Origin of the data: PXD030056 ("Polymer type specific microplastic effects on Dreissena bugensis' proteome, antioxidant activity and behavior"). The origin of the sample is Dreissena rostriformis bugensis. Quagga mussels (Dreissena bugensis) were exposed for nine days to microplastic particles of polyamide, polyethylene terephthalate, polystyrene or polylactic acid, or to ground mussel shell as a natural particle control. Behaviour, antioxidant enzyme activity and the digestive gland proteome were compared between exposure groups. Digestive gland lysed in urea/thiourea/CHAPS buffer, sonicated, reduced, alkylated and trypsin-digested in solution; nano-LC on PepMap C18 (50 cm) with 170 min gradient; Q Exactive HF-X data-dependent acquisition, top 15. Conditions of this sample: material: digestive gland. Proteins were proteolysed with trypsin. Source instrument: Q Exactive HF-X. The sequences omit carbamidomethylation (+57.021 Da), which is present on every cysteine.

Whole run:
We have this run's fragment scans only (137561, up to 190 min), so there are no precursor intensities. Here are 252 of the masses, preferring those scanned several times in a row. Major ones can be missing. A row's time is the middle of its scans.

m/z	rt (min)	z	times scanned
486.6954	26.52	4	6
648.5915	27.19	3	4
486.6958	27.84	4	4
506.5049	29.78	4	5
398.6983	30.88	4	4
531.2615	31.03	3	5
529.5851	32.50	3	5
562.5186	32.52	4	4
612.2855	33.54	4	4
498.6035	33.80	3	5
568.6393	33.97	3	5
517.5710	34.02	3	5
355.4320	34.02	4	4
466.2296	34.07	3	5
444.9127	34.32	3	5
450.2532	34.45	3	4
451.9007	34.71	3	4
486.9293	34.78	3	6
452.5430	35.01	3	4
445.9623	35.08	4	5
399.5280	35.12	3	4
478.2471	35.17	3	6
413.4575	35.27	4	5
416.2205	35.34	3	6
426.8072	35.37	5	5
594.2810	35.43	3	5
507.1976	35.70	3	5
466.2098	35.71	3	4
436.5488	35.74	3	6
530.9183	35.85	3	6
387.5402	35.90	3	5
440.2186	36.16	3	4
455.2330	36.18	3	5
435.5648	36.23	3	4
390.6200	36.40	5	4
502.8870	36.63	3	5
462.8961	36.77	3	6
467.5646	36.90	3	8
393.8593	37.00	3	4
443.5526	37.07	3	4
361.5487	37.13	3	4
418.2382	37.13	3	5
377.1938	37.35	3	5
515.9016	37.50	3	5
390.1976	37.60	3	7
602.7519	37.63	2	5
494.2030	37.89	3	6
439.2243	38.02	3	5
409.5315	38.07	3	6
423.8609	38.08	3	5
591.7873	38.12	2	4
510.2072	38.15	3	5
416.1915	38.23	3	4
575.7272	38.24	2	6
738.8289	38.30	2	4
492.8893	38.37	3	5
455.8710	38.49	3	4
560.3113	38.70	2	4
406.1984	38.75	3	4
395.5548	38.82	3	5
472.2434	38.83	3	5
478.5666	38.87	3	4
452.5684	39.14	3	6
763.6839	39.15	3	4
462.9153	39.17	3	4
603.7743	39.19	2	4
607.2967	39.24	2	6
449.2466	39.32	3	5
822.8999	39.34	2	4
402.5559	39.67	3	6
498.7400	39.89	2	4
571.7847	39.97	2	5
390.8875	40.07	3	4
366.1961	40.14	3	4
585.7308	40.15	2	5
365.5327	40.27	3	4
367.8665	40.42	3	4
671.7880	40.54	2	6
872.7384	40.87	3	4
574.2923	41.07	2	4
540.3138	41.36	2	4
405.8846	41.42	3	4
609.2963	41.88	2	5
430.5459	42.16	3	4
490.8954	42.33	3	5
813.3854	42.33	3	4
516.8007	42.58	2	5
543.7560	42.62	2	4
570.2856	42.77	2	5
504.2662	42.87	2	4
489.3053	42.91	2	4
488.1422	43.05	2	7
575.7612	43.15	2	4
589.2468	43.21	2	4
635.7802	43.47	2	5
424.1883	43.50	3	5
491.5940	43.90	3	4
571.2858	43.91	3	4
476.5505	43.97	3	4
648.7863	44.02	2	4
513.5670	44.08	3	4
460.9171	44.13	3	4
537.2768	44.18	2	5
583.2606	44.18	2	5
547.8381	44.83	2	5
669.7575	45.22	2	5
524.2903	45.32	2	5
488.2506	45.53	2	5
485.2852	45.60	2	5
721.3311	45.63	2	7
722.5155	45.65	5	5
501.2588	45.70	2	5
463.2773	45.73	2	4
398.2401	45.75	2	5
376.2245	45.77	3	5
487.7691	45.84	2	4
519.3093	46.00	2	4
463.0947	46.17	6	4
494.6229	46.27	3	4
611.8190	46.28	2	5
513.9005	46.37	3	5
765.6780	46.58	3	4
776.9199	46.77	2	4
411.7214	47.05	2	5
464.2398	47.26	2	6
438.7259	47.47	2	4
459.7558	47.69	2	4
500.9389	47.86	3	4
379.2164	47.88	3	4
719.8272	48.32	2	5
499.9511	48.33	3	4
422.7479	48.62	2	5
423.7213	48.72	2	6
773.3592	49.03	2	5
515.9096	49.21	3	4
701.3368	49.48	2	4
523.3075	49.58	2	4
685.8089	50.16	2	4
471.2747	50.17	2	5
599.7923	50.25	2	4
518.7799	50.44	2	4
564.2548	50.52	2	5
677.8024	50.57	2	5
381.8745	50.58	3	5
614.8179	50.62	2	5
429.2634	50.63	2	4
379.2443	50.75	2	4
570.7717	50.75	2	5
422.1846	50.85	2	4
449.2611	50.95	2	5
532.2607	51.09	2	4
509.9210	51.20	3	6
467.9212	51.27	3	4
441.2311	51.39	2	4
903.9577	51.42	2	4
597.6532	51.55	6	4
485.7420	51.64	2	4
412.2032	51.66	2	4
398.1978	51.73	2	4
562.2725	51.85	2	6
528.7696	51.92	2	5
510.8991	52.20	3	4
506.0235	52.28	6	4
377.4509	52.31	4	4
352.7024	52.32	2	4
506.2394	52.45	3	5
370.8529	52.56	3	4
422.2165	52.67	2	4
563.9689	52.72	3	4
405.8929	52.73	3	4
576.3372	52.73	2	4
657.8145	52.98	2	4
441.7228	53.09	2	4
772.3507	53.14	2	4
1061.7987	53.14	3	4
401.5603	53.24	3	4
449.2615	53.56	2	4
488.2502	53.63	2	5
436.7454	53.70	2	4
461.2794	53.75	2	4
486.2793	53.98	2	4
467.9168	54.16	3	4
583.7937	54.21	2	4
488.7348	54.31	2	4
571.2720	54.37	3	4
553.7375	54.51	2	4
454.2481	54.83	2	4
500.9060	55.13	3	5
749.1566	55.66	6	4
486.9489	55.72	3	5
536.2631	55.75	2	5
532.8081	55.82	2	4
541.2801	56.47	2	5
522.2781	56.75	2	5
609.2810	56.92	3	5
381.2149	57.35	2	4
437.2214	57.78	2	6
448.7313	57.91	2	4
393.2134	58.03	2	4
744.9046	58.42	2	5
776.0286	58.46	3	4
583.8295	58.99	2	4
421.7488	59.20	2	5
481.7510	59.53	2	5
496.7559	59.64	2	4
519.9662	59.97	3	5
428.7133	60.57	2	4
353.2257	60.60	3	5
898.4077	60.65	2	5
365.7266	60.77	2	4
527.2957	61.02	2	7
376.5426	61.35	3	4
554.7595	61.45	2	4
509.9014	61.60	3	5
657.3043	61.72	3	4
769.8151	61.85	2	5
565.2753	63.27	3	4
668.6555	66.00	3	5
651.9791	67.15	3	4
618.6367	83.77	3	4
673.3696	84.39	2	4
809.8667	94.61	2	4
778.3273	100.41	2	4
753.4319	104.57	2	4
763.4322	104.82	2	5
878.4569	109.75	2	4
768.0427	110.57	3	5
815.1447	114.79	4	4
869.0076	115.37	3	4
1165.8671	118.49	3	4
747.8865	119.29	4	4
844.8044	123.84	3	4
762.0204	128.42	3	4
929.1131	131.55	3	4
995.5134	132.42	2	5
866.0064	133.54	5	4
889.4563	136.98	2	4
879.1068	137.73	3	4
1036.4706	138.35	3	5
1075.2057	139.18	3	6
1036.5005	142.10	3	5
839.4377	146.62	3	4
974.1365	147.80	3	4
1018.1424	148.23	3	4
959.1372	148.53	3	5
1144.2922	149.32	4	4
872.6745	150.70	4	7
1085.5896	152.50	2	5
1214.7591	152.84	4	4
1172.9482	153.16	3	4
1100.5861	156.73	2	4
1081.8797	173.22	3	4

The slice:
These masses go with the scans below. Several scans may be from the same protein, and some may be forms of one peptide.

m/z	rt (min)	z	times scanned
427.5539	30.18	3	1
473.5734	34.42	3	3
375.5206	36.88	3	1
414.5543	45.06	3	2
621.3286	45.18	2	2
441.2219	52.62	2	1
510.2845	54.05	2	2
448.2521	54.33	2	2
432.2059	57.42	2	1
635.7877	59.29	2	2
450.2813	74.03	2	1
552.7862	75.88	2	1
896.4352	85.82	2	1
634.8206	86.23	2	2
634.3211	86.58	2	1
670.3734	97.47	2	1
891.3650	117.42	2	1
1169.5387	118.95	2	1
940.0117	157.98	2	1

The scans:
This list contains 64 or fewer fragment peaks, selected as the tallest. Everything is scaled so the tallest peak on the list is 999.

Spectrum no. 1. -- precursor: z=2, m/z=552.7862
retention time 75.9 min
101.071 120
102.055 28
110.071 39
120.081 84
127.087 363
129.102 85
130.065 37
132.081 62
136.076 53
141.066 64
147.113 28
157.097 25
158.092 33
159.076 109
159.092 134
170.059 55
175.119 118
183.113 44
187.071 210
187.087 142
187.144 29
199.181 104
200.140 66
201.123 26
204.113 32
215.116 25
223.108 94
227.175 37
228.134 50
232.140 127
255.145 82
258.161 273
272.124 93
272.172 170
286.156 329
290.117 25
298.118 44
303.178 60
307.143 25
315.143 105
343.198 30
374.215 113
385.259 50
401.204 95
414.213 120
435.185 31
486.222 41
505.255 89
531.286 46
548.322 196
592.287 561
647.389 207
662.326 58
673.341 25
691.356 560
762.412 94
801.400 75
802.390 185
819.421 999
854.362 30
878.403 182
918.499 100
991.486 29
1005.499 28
Peptide matches:
* GEVGDVYIPR, probability 0.99
Fragment annotation: [(102.055, "immonium E"), (136.076, "immonium Y"), (158.092, "y1-NH3"), (159.076, "a2"), (175.119, "y1"), (187.071, "b2"), (255.145, "y2-NH3"), (272.124, "int(VGD)"), (272.172, "y2"), (385.259, "y3"), (435.185, "int(GDVY)"), (531.286, "y4-NH3"), (548.322, "y4"), (647.389, "y5"), (762.412, "y6"), (819.421, "y7"), (918.499, "y8")]

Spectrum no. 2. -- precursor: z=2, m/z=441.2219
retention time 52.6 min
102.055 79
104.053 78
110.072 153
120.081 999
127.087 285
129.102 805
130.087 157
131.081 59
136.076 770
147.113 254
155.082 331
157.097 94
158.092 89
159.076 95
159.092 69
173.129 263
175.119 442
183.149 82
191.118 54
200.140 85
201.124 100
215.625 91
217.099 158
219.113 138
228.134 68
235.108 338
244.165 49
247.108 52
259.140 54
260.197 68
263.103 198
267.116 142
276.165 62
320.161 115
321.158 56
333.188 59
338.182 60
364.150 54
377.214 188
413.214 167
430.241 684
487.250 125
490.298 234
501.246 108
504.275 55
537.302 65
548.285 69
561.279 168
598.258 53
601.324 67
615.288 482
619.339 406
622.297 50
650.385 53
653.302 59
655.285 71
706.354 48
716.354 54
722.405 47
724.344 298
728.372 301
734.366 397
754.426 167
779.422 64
Peptide matches:
* GVYMPGTR as its M+1 isotope, probability 0.99
Fragment annotation: [(104.053, "immonium M"), (129.102, "a2"), (136.076, "immonium Y"), (157.097, "b2"), (158.092, "y1-NH3"), (175.119, "y1"), (215.625, "y4^2+"), (259.140, "y2-NH3"), (276.165, "y2"), (320.161, "b3"), (333.188, "y3"), (413.214, "y4-NH3"), (430.241, "y4"), (561.279, "y5"), (724.344, "y6")]

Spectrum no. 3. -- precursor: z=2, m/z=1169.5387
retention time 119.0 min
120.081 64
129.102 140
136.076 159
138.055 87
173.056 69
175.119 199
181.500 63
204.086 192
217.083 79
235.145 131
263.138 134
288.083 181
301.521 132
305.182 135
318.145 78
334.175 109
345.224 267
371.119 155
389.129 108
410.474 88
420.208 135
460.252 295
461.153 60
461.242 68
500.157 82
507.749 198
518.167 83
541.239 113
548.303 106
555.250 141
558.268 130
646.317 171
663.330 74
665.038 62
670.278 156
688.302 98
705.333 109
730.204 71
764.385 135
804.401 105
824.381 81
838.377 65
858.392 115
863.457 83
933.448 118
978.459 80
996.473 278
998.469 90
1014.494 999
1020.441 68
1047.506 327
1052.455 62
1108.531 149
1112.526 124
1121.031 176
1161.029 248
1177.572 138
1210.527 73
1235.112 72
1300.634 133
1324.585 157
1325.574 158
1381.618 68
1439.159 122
Peptide matches:
* NPAGFAFVEFEDPRDADDAVR, probability 0.99
Fragment annotation: [(120.081, "immonium F"), (175.119, "y1"), (345.224, "y3"), (460.252, "y4"), (541.239, "b6-NH3"), (555.250, "int(PRDAD)"), (558.268, "b6"), (646.317, "y6"), (670.278, "int(PRDADD)"), (688.302, "b7-NH3"), (705.333, "b7"), (804.401, "b8"), (838.377, "b15-NH3^2+"), (933.448, "b9"), (996.473, "y9-H2O"), (1014.494, "y9"), (1112.526, "y20^2+"), (1161.029, "precursor-NH3^2+"), (1324.585, "b12")]

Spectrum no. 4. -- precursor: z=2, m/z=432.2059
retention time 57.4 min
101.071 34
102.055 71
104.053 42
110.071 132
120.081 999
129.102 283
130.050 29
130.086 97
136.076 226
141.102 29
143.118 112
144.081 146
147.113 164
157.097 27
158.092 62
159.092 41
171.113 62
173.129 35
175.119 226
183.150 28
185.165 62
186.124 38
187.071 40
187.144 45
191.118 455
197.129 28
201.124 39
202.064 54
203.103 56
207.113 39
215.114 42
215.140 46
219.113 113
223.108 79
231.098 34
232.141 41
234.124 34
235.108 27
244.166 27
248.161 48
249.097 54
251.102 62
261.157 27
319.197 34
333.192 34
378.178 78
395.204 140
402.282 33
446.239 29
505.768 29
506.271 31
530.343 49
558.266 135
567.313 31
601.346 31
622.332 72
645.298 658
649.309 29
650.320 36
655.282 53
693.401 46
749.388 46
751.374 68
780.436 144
Peptide matches:
* AFSYYGR, probability 0.99
Fragment annotation: [(120.081, "immonium F"), (136.076, "immonium Y"), (158.092, "y1-NH3"), (175.119, "y1"), (191.118, "a2"), (207.113, "int(FS-CO)"), (215.114, "y2-NH3"), (219.113, "b2"), (223.108, "int(SY-CO)"), (232.141, "y2"), (235.108, "int(FS)"), (251.102, "int(SY)"), (378.178, "y3-NH3"), (395.204, "y3"), (558.266, "y4"), (645.298, "y5")]

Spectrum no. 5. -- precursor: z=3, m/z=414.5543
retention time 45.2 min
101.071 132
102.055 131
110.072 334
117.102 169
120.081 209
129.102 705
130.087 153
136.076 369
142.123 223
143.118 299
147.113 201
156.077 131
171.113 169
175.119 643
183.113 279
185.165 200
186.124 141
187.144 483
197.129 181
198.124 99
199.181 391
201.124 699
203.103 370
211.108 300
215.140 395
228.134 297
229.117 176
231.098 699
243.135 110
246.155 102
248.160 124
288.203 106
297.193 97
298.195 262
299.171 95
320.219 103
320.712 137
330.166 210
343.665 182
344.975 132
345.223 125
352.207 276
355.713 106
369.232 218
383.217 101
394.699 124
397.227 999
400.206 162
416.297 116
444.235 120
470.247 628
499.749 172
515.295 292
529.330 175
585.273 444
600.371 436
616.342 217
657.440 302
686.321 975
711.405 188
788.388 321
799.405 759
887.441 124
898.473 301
Peptide matches:
* ITEVLTDSHAR, probability 0.99
Fragment annotation: [(102.055, "immonium E"), (110.072, "immonium H"), (175.119, "y1"), (187.144, "a2"), (197.129, "b2-H2O"), (215.140, "b2"), (246.155, "y2"), (330.166, "int(TEV)"), (343.665, "y6^2+"), (383.217, "y3"), (400.206, "y7^2+"), (470.247, "y4"), (585.273, "y5"), (686.321, "y6"), (799.405, "y7"), (898.473, "y8")]

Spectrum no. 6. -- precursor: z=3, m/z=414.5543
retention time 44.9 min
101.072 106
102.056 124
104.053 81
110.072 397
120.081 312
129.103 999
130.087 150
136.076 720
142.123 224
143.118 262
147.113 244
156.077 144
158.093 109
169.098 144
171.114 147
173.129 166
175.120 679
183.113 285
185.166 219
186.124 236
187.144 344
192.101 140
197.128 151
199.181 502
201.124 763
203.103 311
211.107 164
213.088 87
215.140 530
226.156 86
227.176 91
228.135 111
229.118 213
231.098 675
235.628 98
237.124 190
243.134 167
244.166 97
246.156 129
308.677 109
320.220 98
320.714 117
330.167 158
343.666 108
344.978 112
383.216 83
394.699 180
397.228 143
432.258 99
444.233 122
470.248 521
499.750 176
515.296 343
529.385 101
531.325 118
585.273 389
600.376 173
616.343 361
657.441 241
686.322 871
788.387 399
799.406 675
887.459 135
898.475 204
Same precursor as scan 5 and at about the same time. Shared peaks include scan 5's y2, y3, y4, y5, y6, y6^2+, y7 and y8.
Peptide matches:
* ITEVLTDSHAR, probability 0.99
Fragment annotation: [(102.056, "immonium E"), (110.072, "immonium H"), (158.093, "y1-NH3"), (175.120, "y1"), (187.144, "a2"), (197.128, "b2-H2O"), (215.140, "b2"), (235.628, "y4^2+"), (246.156, "y2"), (330.167, "int(TEV)"), (343.666, "y6^2+"), (383.216, "y3"), (470.248, "y4"), (585.273, "y5"), (686.322, "y6"), (799.406, "y7"), (898.475, "y8")]
Probably mixed in: IIEVGDTPKDR (3+, m/z 414.89): b2 227.176, y4 515.296, y5 616.343, y7 788.387, y8 887.459

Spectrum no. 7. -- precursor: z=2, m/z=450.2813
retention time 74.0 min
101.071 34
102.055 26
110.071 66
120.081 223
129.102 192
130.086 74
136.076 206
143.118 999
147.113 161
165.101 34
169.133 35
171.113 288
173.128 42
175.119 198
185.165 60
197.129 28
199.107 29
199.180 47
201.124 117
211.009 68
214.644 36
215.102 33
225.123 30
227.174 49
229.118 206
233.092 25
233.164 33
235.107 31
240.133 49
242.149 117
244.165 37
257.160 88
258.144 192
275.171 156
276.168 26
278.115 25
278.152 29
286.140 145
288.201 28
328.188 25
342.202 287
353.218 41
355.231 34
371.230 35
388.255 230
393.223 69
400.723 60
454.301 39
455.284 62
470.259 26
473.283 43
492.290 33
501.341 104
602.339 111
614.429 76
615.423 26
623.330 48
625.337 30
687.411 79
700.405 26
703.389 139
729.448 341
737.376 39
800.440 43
Peptide matches:
* AVDLILQK, probability 0.99
Fragment annotation: [(101.071, "immonium Q"), (129.102, "y1-H2O"), (130.086, "y1-NH3"), (143.118, "a2"), (147.113, "y1"), (171.113, "b2"), (199.180, "int(LI-CO)"), (201.124, "int(DL-CO)"), (215.102, "int(VD)"), (227.174, "int(LI)"), (229.118, "int(DL)"), (242.149, "int(LQ)"), (257.160, "y2-H2O"), (258.144, "a3"), (275.171, "y2"), (286.140, "b3"), (328.188, "int(VDL)"), (342.202, "int(DLI)"), (355.231, "int(ILQ)"), (371.230, "y3-NH3"), (388.255, "y3"), (455.284, "int(DLIL)"), (501.341, "y4"), (614.429, "y5"), (729.448, "y6")]

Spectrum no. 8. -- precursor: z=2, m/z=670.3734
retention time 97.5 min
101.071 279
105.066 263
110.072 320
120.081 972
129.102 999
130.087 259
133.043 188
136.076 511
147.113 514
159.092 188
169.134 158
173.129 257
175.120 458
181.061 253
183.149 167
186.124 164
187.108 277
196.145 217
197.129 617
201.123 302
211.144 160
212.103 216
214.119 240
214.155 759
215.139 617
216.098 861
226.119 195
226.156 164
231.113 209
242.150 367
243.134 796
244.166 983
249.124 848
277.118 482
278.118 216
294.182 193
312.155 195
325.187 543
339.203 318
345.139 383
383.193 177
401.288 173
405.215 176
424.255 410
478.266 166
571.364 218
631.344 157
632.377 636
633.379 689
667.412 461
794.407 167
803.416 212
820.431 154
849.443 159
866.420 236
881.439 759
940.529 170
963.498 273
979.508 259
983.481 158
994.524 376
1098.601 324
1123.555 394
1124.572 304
Peptide matches:
* QLSACLPNIVPK, probability 0.90
Fragment annotation: [(101.071, "a1"), (129.102, "y1-H2O"), (130.087, "y1-NH3"), (133.043, "immonium C(cam)"), (147.113, "y1"), (214.155, "a2"), (226.156, "y2-H2O"), (242.150, "b2"), (244.166, "y2"), (312.155, "b3-NH3"), (325.187, "int(LPN)"), (383.193, "b4-NH3"), (424.255, "int(PNIV)"), (667.412, "y6"), (866.420, "b8-H2O"), (940.529, "y8"), (979.508, "b9-H2O"), (1098.601, "y10")]

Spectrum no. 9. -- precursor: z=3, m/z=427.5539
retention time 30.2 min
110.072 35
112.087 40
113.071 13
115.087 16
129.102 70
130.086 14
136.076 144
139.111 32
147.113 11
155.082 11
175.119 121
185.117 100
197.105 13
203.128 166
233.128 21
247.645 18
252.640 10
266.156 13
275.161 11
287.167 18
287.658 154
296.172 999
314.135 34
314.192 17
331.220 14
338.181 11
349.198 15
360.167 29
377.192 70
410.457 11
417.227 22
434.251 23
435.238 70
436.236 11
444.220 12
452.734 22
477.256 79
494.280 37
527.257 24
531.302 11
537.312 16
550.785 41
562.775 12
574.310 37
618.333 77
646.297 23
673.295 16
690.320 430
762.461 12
Peptide matches:
* YGRPTDPYRR, probability 0.90
Fragment annotation: [(112.087, "immonium R-NH3"), (136.076, "immonium Y"), (175.119, "y1"), (247.645, "y3^2+"), (287.658, "y4-NH3^2+"), (296.172, "y4^2+"), (314.135, "int(PTD)"), (314.192, "y2-NH3"), (331.220, "y2"), (349.198, "a3"), (360.167, "b3-NH3"), (377.192, "b3"), (417.227, "int(PYR)"), (444.220, "y7-NH3^2+"), (452.734, "y7^2+"), (477.256, "y3-NH3"), (494.280, "y3"), (550.785, "y9-NH3^2+"), (574.310, "y4-NH3"), (673.295, "b6-NH3"), (690.320, "b6")]

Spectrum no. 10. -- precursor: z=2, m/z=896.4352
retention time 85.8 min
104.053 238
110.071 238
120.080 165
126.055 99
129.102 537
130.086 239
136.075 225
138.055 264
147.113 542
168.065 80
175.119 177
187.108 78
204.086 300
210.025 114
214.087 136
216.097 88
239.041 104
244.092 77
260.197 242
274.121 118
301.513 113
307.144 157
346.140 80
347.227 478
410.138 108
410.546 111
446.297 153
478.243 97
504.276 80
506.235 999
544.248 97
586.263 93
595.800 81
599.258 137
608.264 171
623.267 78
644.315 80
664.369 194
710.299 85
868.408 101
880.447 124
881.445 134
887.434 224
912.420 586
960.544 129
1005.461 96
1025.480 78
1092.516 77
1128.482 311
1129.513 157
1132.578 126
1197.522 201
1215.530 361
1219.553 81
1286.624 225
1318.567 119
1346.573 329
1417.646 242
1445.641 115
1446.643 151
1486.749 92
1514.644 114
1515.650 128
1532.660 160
Peptide matches:
* (+42.01)-SYGRPPPDTDSMVSLK, probability 0.99
Fragment annotation: [(104.053, "immonium M"), (129.102, "y1-H2O"), (130.086, "y1-NH3"), (136.075, "immonium Y"), (147.113, "y1"), (187.108, "int(VS)"), (260.197, "y2"), (347.227, "y3"), (446.297, "y4"), (478.243, "a4"), (506.235, "b4"), (586.263, "b5-NH3"), (599.258, "b11-H2O^2+"), (608.264, "b11^2+"), (623.267, "int(PPPDTD)"), (664.369, "y6"), (880.447, "y8"), (881.445, "y8 M+1"), (887.434, "precursor-H2O^2+"), (912.420, "b8"), (1092.516, "y10"), (1128.482, "b10"), (1197.522, "b11-H2O"), (1215.530, "b11"), (1286.624, "y12"), (1318.567, "a12"), (1346.573, "b12"), (1417.646, "a13"), (1445.641, "b13"), (1446.643, "b13 M+1"), (1514.644, "b14-H2O"), (1515.650, "b14-NH3"), (1532.660, "b14")]

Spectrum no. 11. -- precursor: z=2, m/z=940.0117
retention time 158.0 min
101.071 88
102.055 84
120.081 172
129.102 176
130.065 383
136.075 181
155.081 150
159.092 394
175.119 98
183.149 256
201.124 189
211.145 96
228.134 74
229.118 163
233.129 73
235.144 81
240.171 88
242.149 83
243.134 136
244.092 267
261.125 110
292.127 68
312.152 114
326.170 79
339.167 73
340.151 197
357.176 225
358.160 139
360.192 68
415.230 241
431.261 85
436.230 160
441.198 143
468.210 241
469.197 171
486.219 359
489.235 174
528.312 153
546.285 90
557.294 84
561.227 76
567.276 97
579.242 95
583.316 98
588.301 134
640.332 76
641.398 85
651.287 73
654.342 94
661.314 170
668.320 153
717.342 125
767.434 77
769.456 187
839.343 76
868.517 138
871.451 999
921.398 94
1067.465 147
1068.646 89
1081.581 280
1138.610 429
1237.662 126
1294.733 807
Peptide matches:
* QDLEVPESIVGAILGPGGK, probability 0.99
Fragment annotation: [(101.071, "a1"), (102.055, "immonium E"), (129.102, "y1-H2O"), (228.134, "int(VGA)"), (242.149, "int(GAI)"), (244.092, "b2"), (326.170, "int(EVP)"), (339.167, "b3-H2O"), (340.151, "b3-NH3"), (357.176, "b3"), (358.160, "int(DLE)"), (415.230, "y5"), (468.210, "b4-H2O"), (469.197, "b4-NH3"), (486.219, "b4"), (528.312, "y6"), (567.276, "b5-H2O"), (641.398, "y7"), (769.456, "y9"), (868.517, "y10"), (1068.646, "y12"), (1294.733, "y14")]

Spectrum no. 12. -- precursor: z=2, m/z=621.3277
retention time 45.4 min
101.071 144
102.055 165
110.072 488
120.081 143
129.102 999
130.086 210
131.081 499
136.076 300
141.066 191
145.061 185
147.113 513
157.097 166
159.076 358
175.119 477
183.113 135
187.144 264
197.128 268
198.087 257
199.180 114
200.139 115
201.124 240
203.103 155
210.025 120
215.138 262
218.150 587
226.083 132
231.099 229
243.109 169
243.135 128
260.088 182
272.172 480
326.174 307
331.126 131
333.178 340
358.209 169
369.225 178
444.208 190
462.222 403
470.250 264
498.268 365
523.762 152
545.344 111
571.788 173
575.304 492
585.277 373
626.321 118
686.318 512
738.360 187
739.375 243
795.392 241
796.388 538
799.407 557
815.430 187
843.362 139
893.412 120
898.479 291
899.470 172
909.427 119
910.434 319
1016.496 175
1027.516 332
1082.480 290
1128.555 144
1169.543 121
Same neutral mass as scan 5, at another charge and at about the same time. The peaks in common include scan 5's b2, y1, y4, y5, y6, y7 and y8.
Peptide matches:
* ITEVLTDSHAR, probability 0.99
Fragment annotation: [(102.055, "immonium E"), (110.072, "immonium H"), (175.119, "y1"), (187.144, "a2"), (197.128, "b2-H2O"), (215.138, "b2"), (326.174, "b3-H2O"), (470.250, "y4"), (585.277, "y5"), (686.318, "y6"), (799.407, "y7"), (898.479, "y8"), (1027.516, "y9"), (1128.555, "y10")]

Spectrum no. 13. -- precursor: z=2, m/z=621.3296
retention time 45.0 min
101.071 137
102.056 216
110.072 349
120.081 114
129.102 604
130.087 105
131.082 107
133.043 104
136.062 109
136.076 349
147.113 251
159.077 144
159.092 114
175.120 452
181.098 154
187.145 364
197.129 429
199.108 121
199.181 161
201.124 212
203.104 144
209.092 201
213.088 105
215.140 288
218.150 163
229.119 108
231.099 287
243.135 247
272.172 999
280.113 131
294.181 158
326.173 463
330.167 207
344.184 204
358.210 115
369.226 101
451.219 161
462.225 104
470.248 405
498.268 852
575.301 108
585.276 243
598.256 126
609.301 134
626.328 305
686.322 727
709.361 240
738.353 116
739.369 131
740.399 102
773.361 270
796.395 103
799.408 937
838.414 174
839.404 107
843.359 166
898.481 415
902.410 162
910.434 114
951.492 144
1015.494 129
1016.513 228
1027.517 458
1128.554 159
The same neutral mass as scan 5, at another charge and at about the same time. Shared peaks include scan 5's b2, y1, y4, y5, y6, y7 and y8.
Peptide matches:
* ITEVLTDSHAR, probability 0.99
Fragment annotation: [(102.056, "immonium E"), (110.072, "immonium H"), (175.120, "y1"), (187.145, "a2"), (197.129, "b2-H2O"), (215.140, "b2"), (326.173, "b3-H2O"), (330.167, "int(TEV)"), (344.184, "b3"), (470.248, "y4"), (585.276, "y5"), (686.322, "y6"), (799.408, "y7"), (898.481, "y8"), (1027.517, "y9")]

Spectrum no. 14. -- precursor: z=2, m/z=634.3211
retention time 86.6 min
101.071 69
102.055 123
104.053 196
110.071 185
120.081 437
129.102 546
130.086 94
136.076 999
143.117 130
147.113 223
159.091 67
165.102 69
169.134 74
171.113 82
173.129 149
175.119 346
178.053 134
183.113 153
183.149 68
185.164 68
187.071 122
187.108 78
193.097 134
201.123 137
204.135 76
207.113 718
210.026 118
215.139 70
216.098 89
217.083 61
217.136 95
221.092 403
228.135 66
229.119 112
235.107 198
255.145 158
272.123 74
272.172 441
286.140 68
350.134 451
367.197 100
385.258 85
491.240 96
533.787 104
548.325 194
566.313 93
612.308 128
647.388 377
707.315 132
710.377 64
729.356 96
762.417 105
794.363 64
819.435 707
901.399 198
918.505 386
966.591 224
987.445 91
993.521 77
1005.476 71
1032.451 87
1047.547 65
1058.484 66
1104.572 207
Compared with scan 1, the neutral mass is about 163.07 Da heavier. The peaks in common include scan 1's y1, y2, y3, y4, y5, y6, y7 and y8. Shifted by that mass: scan 1's b2 to 350.134 (b3 here).
Peptide matches:
* YGEVGDVYIPR, probability 0.99
Fragment annotation: [(102.055, "immonium E"), (136.076, "immonium Y"), (175.119, "y1"), (187.071, "int(GE)"), (193.097, "a2"), (201.123, "int(EV-CO)"), (221.092, "b2"), (229.119, "int(EV)"), (255.145, "y2-NH3"), (272.123, "int(VGD)"), (272.172, "y2"), (286.140, "int(GEV)"), (350.134, "b3"), (385.258, "y3"), (548.325, "y4"), (647.388, "y5"), (762.417, "y6"), (819.435, "y7"), (918.505, "y8"), (1047.547, "y9"), (1104.572, "y10")]

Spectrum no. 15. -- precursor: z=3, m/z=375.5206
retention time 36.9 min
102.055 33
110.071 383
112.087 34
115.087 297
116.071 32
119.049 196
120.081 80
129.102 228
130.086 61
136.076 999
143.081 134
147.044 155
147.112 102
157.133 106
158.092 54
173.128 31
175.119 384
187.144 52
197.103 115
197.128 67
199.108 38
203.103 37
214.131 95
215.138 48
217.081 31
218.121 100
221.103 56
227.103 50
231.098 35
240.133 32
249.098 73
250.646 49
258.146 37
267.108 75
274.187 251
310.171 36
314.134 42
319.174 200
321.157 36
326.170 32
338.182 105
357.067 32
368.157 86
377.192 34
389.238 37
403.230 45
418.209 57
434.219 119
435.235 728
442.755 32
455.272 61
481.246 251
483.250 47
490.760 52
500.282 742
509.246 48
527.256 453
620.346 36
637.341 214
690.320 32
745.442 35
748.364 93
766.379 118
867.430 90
Against scan 9, this peptide measures about 156.10 Da lighter. The peaks in common include that scan's b3, b6 and y1. Moved by the same mass, divided by the ion's charge: scan 9's y3 to 338.182 (y2 here), y4^2+ to 218.121 (y3^2+ here).
Peptide matches:
* YGRPTDPYR, probability 0.99
Fragment annotation: [(112.087, "immonium R-NH3"), (136.076, "immonium Y"), (158.092, "y1-NH3"), (175.119, "y1"), (218.121, "y3^2+"), (314.134, "int(PTD)"), (321.157, "y2-NH3"), (338.182, "y2"), (377.192, "b3"), (418.209, "y3-NH3"), (435.235, "y3"), (481.246, "y8^2+"), (690.320, "b6"), (748.364, "y6")]

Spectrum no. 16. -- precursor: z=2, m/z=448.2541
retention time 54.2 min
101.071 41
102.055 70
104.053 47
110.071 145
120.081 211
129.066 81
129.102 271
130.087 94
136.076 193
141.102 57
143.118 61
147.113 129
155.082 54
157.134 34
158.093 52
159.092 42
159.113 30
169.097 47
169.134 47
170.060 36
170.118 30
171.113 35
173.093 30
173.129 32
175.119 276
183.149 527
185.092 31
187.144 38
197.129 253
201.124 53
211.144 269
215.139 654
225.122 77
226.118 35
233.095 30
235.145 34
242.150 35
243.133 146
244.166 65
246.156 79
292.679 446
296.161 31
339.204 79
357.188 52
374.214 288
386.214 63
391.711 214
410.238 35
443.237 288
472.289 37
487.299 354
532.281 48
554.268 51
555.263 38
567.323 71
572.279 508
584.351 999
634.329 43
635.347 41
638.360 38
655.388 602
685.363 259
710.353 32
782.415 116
Peptide matches:
* IPLYSFR, probability 0.85
Fragment annotation: [(120.081, "immonium F"), (136.076, "immonium Y"), (158.093, "y1-NH3"), (175.119, "y1"), (183.149, "a2"), (211.144, "b2"), (391.711, "y6^2+"), (554.268, "y4-H2O"), (572.279, "y4"), (685.363, "y5"), (782.415, "y6")]

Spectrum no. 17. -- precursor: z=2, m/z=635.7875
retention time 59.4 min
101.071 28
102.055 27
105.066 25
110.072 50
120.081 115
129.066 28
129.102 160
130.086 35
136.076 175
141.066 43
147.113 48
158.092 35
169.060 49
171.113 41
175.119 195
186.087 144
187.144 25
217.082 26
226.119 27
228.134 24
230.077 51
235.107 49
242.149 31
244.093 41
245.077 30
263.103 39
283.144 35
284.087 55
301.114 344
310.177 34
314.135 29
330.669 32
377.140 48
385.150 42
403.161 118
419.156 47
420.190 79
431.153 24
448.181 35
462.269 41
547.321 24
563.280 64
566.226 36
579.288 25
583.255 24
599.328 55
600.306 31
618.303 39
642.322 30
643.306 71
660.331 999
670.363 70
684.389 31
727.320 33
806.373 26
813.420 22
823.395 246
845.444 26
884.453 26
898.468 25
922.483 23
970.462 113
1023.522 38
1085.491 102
Peptide matches:
* ANDFYPGTTER, probability 0.99
Fragment annotation: [(102.055, "immonium E"), (120.081, "immonium F"), (136.076, "immonium Y"), (158.092, "a2"), (169.060, "b2-NH3"), (175.119, "y1"), (186.087, "b2"), (230.077, "int(ND)"), (235.107, "int(DF-CO)"), (263.103, "int(DF)"), (284.087, "b3-NH3"), (301.114, "b3"), (330.669, "y6^2+"), (420.190, "a4"), (431.153, "b4-NH3"), (448.181, "b4"), (563.280, "y5"), (642.322, "y6-H2O"), (643.306, "y6-NH3"), (660.331, "y6"), (806.373, "y7-NH3"), (823.395, "y7"), (970.462, "y8"), (1085.491, "y9")]

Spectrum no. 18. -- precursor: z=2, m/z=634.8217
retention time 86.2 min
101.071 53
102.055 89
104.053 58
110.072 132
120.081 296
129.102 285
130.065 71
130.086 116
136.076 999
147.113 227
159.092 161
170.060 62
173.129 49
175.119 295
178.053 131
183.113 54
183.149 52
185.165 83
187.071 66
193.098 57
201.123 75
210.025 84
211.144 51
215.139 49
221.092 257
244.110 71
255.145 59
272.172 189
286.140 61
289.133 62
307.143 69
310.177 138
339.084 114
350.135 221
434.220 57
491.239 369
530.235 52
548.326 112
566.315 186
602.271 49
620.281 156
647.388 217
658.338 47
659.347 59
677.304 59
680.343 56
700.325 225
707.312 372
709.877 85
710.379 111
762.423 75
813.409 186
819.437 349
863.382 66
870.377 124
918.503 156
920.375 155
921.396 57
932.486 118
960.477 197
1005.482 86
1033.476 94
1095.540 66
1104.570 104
Peptide matches:
* YGEVGDVYIPR as its M+1 isotope, probability 0.99
Fragment annotation: [(102.055, "immonium E"), (136.076, "immonium Y"), (175.119, "y1"), (193.098, "a2"), (221.092, "b2"), (255.145, "y2-NH3"), (272.172, "y2"), (286.140, "int(GEV)"), (350.135, "b3"), (647.388, "y5"), (762.423, "y6"), (819.437, "y7"), (918.503, "y8"), (1104.570, "y10")]

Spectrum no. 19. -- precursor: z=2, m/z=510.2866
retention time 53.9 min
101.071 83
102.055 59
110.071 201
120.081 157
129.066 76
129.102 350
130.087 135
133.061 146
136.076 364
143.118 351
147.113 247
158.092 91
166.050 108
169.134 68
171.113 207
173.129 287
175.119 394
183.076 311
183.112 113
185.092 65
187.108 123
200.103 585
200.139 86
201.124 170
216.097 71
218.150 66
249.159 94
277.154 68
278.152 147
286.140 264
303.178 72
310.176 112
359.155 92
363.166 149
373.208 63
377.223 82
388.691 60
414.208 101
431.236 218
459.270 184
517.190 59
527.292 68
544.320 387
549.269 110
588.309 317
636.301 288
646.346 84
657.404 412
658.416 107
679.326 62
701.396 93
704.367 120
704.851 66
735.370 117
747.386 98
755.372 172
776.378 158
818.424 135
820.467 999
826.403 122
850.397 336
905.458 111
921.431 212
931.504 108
Peptide matches:
* AQYLIQQR, probability 0.99
Fragment annotation: [(101.071, "immonium Q"), (136.076, "immonium Y"), (158.092, "y1-NH3"), (175.119, "y1"), (183.076, "b2-NH3"), (200.103, "b2"), (303.178, "y2"), (363.166, "b3"), (414.208, "y3-NH3"), (431.236, "y3"), (527.292, "y4-NH3"), (544.320, "y4"), (657.404, "y5"), (820.467, "y6"), (931.504, "y7-NH3")]
Probably mixed in: VADVSGDVMK (2+, m/z 510.75): y1 147.113, b2 171.113, y2 278.152, b3 286.140, y3 377.223, y5 549.269, y6 636.301, y7 735.370, y8 850.397, y9 921.431

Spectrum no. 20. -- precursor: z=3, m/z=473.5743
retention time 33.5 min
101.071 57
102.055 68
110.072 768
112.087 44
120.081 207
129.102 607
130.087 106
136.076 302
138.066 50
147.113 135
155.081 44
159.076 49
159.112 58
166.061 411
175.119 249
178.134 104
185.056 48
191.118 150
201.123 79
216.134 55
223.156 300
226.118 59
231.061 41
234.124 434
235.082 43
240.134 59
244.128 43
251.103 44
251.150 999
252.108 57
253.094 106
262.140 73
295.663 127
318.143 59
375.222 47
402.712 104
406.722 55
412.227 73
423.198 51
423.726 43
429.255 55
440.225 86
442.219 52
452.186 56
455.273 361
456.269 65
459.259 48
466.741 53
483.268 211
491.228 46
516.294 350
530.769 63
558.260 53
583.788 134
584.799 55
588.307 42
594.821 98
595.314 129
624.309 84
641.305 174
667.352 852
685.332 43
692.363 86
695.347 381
Peptide matches: none found

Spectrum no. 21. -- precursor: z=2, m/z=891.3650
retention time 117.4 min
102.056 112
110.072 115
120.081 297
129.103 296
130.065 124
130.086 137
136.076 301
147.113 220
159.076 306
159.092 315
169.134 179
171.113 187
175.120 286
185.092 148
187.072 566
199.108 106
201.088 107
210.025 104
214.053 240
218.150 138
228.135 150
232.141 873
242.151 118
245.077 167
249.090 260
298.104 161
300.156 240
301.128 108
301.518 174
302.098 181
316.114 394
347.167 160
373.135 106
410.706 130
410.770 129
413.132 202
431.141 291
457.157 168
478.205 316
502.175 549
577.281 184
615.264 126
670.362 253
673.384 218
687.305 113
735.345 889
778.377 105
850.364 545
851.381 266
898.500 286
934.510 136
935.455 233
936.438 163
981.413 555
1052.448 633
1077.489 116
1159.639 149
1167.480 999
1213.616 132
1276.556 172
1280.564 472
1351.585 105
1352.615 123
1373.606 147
Peptide matches:
* DAEDALDAMDGTVMDGR, probability 0.99
Fragment annotation: [(102.056, "immonium E"), (159.076, "a2"), (175.120, "y1"), (187.072, "b2"), (201.088, "int(AE)"), (232.141, "y2"), (245.077, "int(ED)"), (298.104, "b3-H2O"), (300.156, "int(DAL)"), (316.114, "b3"), (347.167, "y3"), (413.132, "b4-H2O"), (431.141, "b4"), (478.205, "y4"), (502.175, "b5"), (577.281, "y5"), (615.264, "b6"), (735.345, "y7"), (850.364, "y8"), (981.413, "y9"), (1052.448, "y10"), (1167.480, "y11"), (1280.564, "y12"), (1351.585, "y13")]

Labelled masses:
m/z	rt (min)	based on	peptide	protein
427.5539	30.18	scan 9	YGRPTDPYRR	Serine/arginine-rich splicing factor 2 (A0A9D4RD56)
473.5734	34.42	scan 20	unknown	-
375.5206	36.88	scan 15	YGRPTDPYR	Serine/arginine-rich splicing factor 2 (A0A9D4RD56)
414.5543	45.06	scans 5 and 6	ITEVLTDSHAR	Uncharacterized protein (A0A9D4S1P3)
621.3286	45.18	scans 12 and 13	ITEVLTDSHAR	Uncharacterized protein (A0A9D4S1P3)
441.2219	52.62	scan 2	GVYMPGTR as its M+1 isotope	K Homology domain-containing protein (A0A9D4L6N8)
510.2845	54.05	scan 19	AQYLIQQR	K Homology domain-containing protein (A0A9D4L6N8)
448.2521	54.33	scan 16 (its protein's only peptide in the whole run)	IPLYSFR	DNA polymerase zeta catalytic subunit (A0A9D4QMQ0) (rests on one peptide)
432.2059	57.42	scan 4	AFSYYGR	Uncharacterized protein (A0A9D4N7S5)
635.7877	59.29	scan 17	ANDFYPGTTER	K Homology domain-containing protein (A0A9D4L6N8)
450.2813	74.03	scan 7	AVDLILQK	K Homology domain-containing protein (A0A9D4L6N8)
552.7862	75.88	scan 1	GEVGDVYIPR	Serine/arginine-rich splicing factor 2 (A0A9D4RD56)
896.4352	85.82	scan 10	(+42.01)-SYGRPPPDTDSMVSLK	Serine/arginine-rich splicing factor 2 (A0A9D4RD56)
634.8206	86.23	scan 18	YGEVGDVYIPR as its M+1 isotope	Serine/arginine-rich splicing factor 2 (A0A9D4RD56)
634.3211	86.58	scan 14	YGEVGDVYIPR	Serine/arginine-rich splicing factor 2 (A0A9D4RD56)
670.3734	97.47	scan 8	QLSACLPNIVPK	Uncharacterized protein (A0A9D4S1P3)
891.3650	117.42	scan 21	DAEDALDAMDGTVMDGR	Serine/arginine-rich splicing factor 2 (A0A9D4RD56)
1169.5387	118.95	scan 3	NPAGFAFVEFEDPRDADDAVR	Uncharacterized protein (A0A9D4N7S5)
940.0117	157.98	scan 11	QDLEVPESIVGAILGPGGK	K Homology domain-containing protein (A0A9D4L6N8)

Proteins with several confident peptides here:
- Scans 1, 9, 10, 14, 15, 18 and 21: 6 peptides of Serine/arginine-rich splicing factor 2 (DPMN_025243, A0A9D4RD56, Dreissena polymorpha). These scans cover residues 2-17, 37-47, 67-83 and 92-101 of its 176 residues.
- Scans 2, 7, 11, 17 and 19: 5 peptides of K Homology domain-containing protein (DPMN_093923, A0A9D4L6N8, Dreissena polymorpha). These scans cover residues 68-78, 182-189, 457-475, 494-501 and 517-524 of its 541 residues.
- Scans 3 and 4: 2 peptides of Uncharacterized protein (DPMN_012858, A0A9D4N7S5, Dreissena polymorpha). These scans cover residues 28-34 and 43-63 of its 199 residues.
- Scans 5, 6, 8, 12 and 13: 2 peptides of Uncharacterized protein (DPMN_011189, A0A9D4S1P3, Dreissena polymorpha). These scans cover residues 8-30 of its 100 residues.